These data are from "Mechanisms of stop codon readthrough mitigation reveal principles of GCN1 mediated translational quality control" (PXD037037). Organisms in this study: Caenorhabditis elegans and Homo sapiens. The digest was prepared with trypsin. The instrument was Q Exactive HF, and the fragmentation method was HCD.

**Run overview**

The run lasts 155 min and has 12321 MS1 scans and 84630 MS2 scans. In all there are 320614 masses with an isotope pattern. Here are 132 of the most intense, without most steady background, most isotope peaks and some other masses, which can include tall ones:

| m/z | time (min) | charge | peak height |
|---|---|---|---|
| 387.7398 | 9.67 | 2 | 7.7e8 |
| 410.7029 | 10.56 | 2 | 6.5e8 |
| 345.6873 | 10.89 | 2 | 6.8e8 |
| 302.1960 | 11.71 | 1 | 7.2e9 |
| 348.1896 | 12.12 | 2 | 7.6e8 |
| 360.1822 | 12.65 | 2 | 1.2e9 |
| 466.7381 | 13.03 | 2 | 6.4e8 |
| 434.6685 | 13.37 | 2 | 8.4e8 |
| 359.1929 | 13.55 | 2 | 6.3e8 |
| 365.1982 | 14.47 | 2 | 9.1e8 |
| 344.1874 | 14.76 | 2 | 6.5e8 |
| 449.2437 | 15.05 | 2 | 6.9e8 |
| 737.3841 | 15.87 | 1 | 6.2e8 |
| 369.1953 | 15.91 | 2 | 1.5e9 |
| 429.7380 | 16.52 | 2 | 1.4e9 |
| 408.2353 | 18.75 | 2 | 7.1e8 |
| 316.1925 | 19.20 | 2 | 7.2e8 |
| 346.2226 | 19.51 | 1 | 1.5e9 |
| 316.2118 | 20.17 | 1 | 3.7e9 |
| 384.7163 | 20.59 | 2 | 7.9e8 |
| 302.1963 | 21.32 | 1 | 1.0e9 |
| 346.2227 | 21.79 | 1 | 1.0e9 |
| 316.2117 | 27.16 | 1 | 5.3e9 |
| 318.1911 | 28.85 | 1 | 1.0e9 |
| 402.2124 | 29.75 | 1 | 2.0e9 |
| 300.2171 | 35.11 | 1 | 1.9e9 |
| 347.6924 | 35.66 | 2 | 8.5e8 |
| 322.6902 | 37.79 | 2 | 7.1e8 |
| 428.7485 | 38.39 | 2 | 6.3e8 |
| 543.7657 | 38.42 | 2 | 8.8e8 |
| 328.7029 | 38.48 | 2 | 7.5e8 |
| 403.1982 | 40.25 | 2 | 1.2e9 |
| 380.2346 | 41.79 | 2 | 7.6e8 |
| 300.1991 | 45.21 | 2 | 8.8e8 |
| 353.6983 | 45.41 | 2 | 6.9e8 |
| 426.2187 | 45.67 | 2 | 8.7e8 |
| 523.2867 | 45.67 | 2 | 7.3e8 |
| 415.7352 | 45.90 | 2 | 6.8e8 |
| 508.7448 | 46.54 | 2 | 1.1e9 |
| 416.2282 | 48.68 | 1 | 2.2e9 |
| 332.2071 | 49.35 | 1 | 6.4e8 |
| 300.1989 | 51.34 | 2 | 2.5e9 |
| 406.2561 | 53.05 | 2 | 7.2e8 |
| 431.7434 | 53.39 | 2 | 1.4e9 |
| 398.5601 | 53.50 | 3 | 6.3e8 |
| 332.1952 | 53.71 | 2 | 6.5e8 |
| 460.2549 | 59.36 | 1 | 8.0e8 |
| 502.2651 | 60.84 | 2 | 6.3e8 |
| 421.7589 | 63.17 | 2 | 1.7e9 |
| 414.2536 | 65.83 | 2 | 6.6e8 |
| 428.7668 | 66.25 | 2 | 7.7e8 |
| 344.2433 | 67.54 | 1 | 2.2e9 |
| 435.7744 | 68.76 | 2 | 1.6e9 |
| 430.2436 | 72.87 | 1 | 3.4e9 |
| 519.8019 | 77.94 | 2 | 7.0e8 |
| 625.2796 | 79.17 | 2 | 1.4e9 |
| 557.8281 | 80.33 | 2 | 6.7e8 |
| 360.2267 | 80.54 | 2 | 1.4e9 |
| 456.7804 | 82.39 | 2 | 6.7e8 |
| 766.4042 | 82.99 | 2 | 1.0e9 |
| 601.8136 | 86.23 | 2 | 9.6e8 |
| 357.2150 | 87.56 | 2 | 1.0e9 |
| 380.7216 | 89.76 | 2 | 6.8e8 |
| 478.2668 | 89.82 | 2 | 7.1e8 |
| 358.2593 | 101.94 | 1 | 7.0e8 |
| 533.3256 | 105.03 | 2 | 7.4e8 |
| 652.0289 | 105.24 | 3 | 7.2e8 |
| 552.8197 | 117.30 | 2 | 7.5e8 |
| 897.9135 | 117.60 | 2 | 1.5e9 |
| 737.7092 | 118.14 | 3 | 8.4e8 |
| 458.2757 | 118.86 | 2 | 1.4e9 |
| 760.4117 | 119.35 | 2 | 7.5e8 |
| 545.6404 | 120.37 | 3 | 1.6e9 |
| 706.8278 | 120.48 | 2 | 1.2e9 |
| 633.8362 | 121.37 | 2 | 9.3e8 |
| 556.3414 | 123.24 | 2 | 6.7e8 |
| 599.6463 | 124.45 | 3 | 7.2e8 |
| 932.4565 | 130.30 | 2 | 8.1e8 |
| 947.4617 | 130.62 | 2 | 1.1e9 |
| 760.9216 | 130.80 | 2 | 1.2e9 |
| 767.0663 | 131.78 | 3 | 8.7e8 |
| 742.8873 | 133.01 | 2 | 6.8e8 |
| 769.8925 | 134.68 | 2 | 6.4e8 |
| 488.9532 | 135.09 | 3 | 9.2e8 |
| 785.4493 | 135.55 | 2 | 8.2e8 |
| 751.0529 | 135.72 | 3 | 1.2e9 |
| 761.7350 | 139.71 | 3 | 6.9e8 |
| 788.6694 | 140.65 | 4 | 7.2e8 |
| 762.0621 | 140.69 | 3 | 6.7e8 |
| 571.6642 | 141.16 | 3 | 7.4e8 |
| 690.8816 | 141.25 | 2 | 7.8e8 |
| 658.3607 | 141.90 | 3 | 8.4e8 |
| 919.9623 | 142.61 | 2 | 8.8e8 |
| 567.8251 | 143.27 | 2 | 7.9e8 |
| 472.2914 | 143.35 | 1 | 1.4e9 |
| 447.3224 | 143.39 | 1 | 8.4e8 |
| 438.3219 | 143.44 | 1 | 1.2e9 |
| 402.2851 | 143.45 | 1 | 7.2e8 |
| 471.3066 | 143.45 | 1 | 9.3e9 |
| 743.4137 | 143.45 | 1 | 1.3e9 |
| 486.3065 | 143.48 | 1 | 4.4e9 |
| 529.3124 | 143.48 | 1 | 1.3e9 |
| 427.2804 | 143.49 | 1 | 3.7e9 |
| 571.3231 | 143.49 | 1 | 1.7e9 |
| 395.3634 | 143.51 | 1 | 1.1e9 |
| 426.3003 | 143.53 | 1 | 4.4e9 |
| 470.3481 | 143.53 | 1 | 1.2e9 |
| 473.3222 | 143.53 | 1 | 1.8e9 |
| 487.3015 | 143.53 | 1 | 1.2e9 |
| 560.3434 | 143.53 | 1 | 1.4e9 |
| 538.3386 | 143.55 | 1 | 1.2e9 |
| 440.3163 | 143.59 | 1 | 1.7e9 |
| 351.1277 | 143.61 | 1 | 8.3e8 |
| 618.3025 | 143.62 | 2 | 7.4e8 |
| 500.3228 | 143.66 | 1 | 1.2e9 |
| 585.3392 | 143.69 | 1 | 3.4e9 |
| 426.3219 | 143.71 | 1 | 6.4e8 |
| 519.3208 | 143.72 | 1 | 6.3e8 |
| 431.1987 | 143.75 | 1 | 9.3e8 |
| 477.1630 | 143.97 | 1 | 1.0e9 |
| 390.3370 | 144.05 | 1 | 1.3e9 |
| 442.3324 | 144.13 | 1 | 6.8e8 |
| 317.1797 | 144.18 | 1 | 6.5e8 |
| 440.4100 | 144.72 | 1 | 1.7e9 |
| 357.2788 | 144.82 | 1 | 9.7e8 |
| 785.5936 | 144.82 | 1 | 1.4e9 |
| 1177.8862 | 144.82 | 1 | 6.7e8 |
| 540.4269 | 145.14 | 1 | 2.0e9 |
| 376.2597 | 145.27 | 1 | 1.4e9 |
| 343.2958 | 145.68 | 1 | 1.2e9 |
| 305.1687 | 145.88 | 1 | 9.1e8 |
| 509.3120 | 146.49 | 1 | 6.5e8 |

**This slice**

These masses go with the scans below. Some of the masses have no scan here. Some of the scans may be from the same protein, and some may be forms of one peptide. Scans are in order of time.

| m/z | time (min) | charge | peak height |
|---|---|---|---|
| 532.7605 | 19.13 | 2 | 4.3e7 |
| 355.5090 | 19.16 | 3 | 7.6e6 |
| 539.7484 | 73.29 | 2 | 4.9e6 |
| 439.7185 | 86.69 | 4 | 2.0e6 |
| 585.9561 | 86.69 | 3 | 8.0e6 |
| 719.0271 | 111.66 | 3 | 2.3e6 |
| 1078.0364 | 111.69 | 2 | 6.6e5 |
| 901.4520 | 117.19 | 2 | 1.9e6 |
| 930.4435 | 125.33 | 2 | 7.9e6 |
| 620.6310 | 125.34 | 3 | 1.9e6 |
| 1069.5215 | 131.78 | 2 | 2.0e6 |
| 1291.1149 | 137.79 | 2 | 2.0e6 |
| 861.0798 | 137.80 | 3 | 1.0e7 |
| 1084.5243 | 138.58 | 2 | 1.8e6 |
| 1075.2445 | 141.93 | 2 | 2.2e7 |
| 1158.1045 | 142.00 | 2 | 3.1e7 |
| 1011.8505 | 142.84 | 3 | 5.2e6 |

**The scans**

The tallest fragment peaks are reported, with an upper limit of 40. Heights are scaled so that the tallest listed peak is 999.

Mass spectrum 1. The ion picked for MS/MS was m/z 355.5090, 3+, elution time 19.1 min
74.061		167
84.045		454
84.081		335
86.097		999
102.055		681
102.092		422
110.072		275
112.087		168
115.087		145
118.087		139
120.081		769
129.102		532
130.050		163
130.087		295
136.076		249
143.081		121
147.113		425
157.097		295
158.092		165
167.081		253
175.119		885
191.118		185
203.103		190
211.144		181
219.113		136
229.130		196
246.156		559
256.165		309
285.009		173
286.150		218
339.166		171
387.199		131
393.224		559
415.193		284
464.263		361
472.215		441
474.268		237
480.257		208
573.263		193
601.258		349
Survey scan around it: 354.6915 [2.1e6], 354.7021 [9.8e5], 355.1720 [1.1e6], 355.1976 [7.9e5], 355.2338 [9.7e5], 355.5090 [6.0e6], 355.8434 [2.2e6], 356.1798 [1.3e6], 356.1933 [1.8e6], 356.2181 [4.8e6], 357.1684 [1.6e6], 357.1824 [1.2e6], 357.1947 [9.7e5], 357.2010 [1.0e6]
Identified fragments:
ion	m/z
immonium E-H2O	84.045
immonium E	102.055
immonium R-NH3	112.087
immonium F	120.081
y1-NH3+	158.092
y1+	175.119
y2-NH3+	229.130
y2+	246.156
b2+	286.150
a3+	387.199
y3+	393.224
b3+	415.193
y4+	464.263
b4+	472.215
a5+	573.263
b5+	601.258
Match: REEGEAFAR (high)
Protein: Ras-related protein Rab-2 (unc-108, A0A2C9C2Y0)

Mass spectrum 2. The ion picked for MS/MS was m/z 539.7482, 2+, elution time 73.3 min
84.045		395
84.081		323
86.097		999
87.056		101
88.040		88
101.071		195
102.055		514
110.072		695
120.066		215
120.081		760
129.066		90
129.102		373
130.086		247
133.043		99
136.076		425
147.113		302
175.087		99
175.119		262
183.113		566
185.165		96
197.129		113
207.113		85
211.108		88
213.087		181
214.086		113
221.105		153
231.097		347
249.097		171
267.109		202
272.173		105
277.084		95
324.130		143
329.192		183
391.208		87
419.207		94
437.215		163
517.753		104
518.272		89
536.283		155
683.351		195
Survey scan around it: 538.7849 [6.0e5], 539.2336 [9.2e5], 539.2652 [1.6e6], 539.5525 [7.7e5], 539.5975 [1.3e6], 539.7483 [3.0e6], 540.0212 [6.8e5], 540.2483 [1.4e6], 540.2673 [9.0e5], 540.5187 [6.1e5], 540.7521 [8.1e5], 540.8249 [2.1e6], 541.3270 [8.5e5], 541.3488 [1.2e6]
Identified fragments:
ion	m/z
immonium E-H2O	84.045
immonium L/I	86.097
a1+	102.055
immonium H	110.072
y1+	120.066
immonium F	120.081
y2-H2O+	231.097
b2-H2O+	249.097
b2+	267.109
int M(ox)E	277.084
b3+	324.130
b4-H2O+	419.207
b4+	437.215
b5-H2O+	518.272
b5+	536.283
b6+	683.351
Match: EHGLVFM(ox)ET (high)
Protein: Ras-related protein Rab-2 (unc-108, A0A2C9C2Y0)

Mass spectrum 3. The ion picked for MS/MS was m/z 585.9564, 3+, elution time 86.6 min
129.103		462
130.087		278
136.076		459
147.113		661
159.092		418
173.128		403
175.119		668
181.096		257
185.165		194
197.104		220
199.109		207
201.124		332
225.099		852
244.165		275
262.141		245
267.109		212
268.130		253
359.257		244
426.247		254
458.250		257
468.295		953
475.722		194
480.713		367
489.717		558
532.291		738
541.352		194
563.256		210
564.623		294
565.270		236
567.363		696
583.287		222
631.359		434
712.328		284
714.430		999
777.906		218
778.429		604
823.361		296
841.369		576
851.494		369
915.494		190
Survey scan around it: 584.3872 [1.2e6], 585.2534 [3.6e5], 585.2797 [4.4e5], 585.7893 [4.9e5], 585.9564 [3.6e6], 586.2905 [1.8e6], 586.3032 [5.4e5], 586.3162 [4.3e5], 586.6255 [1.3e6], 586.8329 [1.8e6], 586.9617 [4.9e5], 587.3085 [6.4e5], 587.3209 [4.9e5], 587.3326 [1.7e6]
Identified fragments:
ion	m/z
int SL-CO	173.128
y1+	175.119
a2+	197.104
int SL	201.124
b2+	225.099
int EH	267.109
y7-CH4SO++	426.247
y7++	458.250
y4-CH4SO+	468.295
b9-H2O++	480.713
b9++	489.717
y4+	532.291
b10++	563.256
precursor-CH4SO+++	564.623
b6-H2O+	565.270
y5-CH4SO+	567.363
b6+	583.287
y5+	631.359
b7+	712.328
y6-CH4SO+	714.430
y6+	778.429
b8-H2O+	823.361
b8+	841.369
y7-CH4SO+	851.494
y7+	915.494
Match: HSSASLEEHFVPM(ox)LR (high)
Protein: Probable serine/threonine-protein phosphatase PP2A regulatory subunit (paa-1, Q09543)

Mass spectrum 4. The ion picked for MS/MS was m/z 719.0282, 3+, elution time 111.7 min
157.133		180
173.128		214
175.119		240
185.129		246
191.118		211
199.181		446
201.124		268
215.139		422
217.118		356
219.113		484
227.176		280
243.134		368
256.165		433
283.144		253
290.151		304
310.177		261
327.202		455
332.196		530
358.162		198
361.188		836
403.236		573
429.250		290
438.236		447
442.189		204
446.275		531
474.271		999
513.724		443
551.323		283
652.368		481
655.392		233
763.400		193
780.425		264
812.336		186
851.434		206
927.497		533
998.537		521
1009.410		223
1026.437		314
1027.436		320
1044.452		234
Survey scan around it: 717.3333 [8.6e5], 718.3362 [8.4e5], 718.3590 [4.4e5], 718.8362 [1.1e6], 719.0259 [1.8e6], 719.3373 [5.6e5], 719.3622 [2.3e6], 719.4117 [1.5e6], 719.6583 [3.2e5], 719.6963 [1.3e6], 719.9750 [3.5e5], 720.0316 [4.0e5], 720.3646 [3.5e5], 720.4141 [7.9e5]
Identified fragments:
ion	m/z
y2+	310.177
int IAF	332.196
b6++	358.162
y4+	438.236
b8-NH3++	442.189
b10-H2O++	513.724
y5+	551.323
y6+	652.368
y7-NH3+	763.400
y7+	780.425
b7-NH3+	812.336
y8+	927.497
y9+	998.537
b10-H2O+	1026.437
b10-NH3+	1027.436
b10+	1044.452
Match: QNTHYANAGSIAFQTLGAYK (fairly high)
Protein: p-GlycoProtein related (pgp-6, Q22656)

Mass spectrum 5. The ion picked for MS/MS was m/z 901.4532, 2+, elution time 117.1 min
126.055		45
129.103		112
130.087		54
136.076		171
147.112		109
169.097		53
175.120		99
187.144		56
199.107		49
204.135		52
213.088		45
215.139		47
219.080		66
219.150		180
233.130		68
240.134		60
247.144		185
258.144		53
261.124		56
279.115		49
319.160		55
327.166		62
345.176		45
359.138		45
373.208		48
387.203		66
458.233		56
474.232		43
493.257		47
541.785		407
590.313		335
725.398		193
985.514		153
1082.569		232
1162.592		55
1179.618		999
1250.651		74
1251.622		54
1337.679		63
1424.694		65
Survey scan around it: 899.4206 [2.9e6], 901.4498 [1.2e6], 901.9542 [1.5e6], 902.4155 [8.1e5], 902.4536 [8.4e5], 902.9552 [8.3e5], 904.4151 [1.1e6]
Identified fragments:
ion	m/z
immonium Y	136.076
int AP	169.097
y1+	175.120
int MS	219.080
a2+	219.150
int PY-CO	233.130
b2+	247.144
int PY	261.124
int FM	279.115
y4+	458.233
y9++	493.257
y10++	541.785
y11++	590.313
y7+	725.398
y9+	985.514
y10+	1082.569
y11-NH3+	1162.592
y11+	1179.618
y12+	1250.651
y13+	1337.679
y14+	1424.694
Match: VFMSSAPPPYPGIGPER (high)
Protein: GRAM domain-containing protein (wbp-2, Q18966)

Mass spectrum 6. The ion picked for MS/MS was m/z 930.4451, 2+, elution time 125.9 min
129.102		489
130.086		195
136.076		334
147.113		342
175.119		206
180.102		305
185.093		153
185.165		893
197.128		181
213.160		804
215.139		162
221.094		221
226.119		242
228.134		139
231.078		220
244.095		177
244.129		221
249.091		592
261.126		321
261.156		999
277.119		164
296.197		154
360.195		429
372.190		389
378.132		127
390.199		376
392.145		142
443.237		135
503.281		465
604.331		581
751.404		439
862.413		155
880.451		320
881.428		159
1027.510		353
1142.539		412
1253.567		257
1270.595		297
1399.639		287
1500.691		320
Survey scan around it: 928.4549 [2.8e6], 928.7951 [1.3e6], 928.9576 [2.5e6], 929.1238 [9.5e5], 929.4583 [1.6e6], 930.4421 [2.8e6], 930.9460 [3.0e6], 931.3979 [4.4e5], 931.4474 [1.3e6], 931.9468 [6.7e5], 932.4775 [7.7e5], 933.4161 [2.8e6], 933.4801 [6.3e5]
Identified fragments:
ion	m/z
y1-H2O+	129.102
y1-NH3+	130.086
y1+	147.113
a2+	185.165
int TL-H2O	197.128
b2+	213.160
int TL	215.139
int M(ox)T-CO	221.094
int QD	244.095
y2-NH3+	244.129
int M(ox)T	249.091
int LM(ox)	261.126
y2+	261.156
int FE	277.119
b3-CH4SO+	296.197
b3+	360.195
y3-H2O+	372.190
int M(ox)TE	378.132
y3+	390.199
int DFE	392.145
b4-H2O+	443.237
y4+	503.281
y5+	604.331
y6+	751.404
y8+	1027.510
y9+	1142.539
y10-NH3+	1253.567
y10+	1270.595
y11+	1399.639
y12+	1500.691
Match: VLM(ox)TEQDFEFTLENK (high)
Protein: Vitellogenin-4 (vit-4, P18947) (or a close relative)

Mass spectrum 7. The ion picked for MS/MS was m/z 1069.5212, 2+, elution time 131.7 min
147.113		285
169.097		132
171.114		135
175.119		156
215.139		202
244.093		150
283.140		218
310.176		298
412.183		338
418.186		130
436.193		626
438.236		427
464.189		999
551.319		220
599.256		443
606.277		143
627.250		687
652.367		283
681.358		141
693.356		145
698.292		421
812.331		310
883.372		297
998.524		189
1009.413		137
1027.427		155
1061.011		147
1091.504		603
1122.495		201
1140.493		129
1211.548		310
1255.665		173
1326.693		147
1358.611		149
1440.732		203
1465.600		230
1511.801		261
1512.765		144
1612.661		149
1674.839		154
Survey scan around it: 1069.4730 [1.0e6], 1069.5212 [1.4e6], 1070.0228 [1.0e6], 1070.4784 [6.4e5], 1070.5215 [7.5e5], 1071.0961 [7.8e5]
Compared with scan 4, the neutral mass is about 17.03 Da lighter. Shared peaks include that scan's y2+, y4+, y5+, y6+ and y9+. Shifted by that mass: that scan's b10+ to 1027.427.
Identified fragments:
ion	m/z
y1+	147.113
int LG	171.114
int TL	215.139
y2+	310.176
a4+	436.193
y4+	438.236
b4+	464.189
y5+	551.319
a5+	599.256
b12++	606.277
b5+	627.250
y6+	652.367
b6+	698.292
b7+	812.331
b8+	883.372
y9+	998.524
b10-H2O+	1009.413
b10+	1027.427
precursor-NH3++	1061.011
b11-H2O+	1122.495
b11+	1140.493
b12+	1211.548
y12+	1255.665
y13+	1326.693
b13+	1358.611
y14+	1440.732
y15+	1511.801
y16+	1674.839
Match: (pyro)-QNTHYANAGSIAFQTLGAYK (high)
Protein: p-GlycoProtein related (pgp-6, Q22656)

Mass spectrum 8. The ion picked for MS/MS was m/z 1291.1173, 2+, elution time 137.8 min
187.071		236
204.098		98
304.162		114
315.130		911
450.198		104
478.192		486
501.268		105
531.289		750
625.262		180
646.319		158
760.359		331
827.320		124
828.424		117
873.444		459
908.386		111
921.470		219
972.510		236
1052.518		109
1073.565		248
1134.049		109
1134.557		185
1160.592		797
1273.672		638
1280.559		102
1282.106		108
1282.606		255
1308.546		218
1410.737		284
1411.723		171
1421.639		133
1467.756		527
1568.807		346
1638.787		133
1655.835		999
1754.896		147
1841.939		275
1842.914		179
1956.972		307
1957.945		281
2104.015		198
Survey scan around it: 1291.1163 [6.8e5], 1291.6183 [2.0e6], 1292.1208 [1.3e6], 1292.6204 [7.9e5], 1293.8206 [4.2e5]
Identified fragments:
ion	m/z
b2+	187.071
y2+	304.162
b3+	315.130
a4+	450.198
b4+	478.192
y4+	531.289
b5+	625.262
y5+	646.319
y6+	760.359
b7+	827.320
y15++	828.424
y7+	873.444
b8-H2O+	908.386
y17++	921.470
y8+	972.510
y19++	1052.518
y9+	1073.565
y20++	1134.049
y20++ isotope	1134.557
y10+	1160.592
y11+	1273.672
a12+	1280.559
precursor-H2O++	1282.106
precursor-NH3++	1282.606
b12+	1308.546
y12+	1410.737
b13+	1421.639
y13+	1467.756
y14+	1568.807
y15+	1655.835
y16+	1754.896
y17+	1841.939
y18+	1956.972
y19+	2104.015
Match: DAQYFDSVSTGHLSTVLNDNLER (high)
Protein: p-GlycoProtein related (pgp-6, Q22656)

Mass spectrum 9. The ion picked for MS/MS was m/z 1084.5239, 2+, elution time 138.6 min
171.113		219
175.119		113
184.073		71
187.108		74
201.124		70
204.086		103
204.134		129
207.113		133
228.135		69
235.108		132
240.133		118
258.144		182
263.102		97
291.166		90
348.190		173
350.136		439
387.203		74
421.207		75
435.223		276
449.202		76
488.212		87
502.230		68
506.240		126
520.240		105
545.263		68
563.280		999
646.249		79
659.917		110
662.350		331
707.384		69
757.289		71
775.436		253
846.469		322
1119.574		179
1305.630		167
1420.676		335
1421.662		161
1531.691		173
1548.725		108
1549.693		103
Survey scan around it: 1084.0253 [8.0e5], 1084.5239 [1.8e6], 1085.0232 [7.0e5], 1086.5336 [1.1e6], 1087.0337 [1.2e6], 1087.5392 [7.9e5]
Identified fragments:
ion	m/z
b2+	171.113
y2-NH3+	187.108
int IS	201.124
y2+	204.134
int SF-CO	207.113
int VQ	228.135
int SF	235.108
b3-H2O+	240.133
b3+	258.144
int FD	263.102
y3+	291.166
y4+	348.190
int SFD	350.136
b4-H2O+	387.203
y5+	435.223
int SFDV	449.202
b5-H2O+	502.230
b5+	520.240
y7-H2O+	545.263
y7+	563.280
y8+	662.350
y9+	775.436
y10+	846.469
y12+	1119.574
y14+	1305.630
y15+	1420.676
y16-NH3+	1531.691
y16+	1548.725
Match: GISFDVQN(deam)GEC(cam)IALVGASGSGK with an M+1 precursor (fairly high)
Protein: p-GlycoProtein related (pgp-6, Q22656)

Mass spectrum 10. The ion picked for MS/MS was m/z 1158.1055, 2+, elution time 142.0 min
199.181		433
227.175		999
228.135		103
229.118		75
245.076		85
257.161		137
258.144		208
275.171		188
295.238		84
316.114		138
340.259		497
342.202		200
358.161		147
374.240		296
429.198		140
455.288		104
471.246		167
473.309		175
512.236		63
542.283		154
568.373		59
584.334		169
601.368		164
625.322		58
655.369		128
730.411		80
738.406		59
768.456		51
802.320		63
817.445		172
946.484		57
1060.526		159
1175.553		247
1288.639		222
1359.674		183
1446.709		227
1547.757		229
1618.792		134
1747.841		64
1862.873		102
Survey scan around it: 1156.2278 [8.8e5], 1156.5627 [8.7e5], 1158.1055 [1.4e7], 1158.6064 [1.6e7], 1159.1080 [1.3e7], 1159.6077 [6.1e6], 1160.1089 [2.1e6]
Identified fragments:
ion	m/z
a2+	199.181
b2+	227.175
int QV	228.135
int LD	229.118
int DE	245.076
y2-H2O+	257.161
y2-NH3+	258.144
y2+	275.171
int DEA	316.114
b3+	340.259
int LLD	342.202
int LDE	358.161
y3+	374.240
int LDEA	429.198
int LLLD	455.288
int LLDE	471.246
y4+	473.309
b5+	568.373
y5-NH3+	584.334
y5+	601.368
y6+	730.411
b7+	768.456
y7+	817.445
y8+	946.484
y9+	1060.526
y10+	1175.553
y11+	1288.639
y12+	1359.674
y13+	1446.709
y14+	1547.757
y15+	1618.792
y16+	1747.841
y17+	1862.873
Match: ILLLDEATSALDNESEQVVQK (high)
Protein: p-GlycoProtein related (pgp-6, Q22656)

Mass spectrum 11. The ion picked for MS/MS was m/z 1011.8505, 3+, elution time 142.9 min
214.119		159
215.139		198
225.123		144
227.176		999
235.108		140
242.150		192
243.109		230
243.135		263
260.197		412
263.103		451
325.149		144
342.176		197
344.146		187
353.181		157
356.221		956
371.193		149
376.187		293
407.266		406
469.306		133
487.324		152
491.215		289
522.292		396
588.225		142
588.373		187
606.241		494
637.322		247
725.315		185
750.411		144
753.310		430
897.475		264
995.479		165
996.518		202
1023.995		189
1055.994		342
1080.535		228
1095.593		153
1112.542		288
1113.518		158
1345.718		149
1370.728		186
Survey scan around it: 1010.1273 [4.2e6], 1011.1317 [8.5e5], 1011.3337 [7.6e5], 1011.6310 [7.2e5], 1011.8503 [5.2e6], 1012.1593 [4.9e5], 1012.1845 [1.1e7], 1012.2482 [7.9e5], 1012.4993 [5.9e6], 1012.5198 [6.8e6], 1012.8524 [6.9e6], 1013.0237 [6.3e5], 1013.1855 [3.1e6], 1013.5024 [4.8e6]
Identified fragments:
ion	m/z
b2+	227.176
y2+	260.197
int QNV	342.176
int EIQ-H2O	353.181
b3+	356.221
int EIQ	371.193
b4+	469.306
y4+	487.324
y5+	588.373
y8+	996.518
y18-CH4SO++	1023.995
y18++	1055.994
y19-CH4SO++	1080.535
y9+	1095.593
y19++	1112.542
y11+	1345.718
Match: LIEIQNVLGEDM(ox)DTTHLVNMYTNLLK (fairly high)
Protein: Probable serine/threonine-protein phosphatase PP2A regulatory subunit (paa-1, Q09543)

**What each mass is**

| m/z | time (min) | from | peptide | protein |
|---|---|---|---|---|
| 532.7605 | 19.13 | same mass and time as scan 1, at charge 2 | REEGEAFAR | unc-108 |
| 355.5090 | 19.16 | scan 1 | REEGEAFAR | unc-108 |
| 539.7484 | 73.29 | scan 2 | EHGLVFM(ox)ET | unc-108 |
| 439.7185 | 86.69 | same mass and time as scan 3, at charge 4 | HSSASLEEHFVPM(ox)LR | paa-1 |
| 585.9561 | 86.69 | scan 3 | HSSASLEEHFVPM(ox)LR | paa-1 |
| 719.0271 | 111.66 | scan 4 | QNTHYANAGSIAFQTLGAYK | pgp-6 |
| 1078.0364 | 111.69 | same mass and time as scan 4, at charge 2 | QNTHYANAGSIAFQTLGAYK | pgp-6 |
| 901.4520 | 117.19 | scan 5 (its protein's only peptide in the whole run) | VFMSSAPPPYPGIGPER | wbp-2 (rests on one peptide) |
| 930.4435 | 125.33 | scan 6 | VLM(ox)TEQDFEFTLENK | vit-4 (or a close relative) |
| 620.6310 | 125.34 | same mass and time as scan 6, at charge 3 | VLM(ox)TEQDFEFTLENK | vit-4 (or a close relative) |
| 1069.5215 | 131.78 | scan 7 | (pyro)-QNTHYANAGSIAFQTLGAYK | pgp-6 |
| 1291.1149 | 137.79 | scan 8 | DAQYFDSVSTGHLSTVLNDNLER | pgp-6 |
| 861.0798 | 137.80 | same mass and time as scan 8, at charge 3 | DAQYFDSVSTGHLSTVLNDNLER | pgp-6 |
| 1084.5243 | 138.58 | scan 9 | GISFDVQN(deam)GEC(cam)IALVGASGSGK with an M+1 precursor | pgp-6 |
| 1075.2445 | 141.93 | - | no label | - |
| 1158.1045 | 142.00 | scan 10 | ILLLDEATSALDNESEQVVQK | pgp-6 |
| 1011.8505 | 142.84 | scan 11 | LIEIQNVLGEDM(ox)DTTHLVNMYTNLLK | paa-1 |

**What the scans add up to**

- Scans 1 and 2: 2 peptides of Ras-related protein Rab-2 (unc-108, A0A2C9C2Y0). These scans cover residues 140-157 of its 223 residues.
- Scans 3 and 11: 2 peptides of Probable serine/threonine-protein phosphatase PP2A regulatory subunit (paa-1, Q09543). These scans cover residues 121-135 and 269-294 of its 590 residues.
- Scans 4, 7, 8, 9 and 10: 4 peptides of p-GlycoProtein related (pgp-6, Q22656). These scans cover residues 147-169, 231-250, 401-422 and 540-560 of its 1263 residues.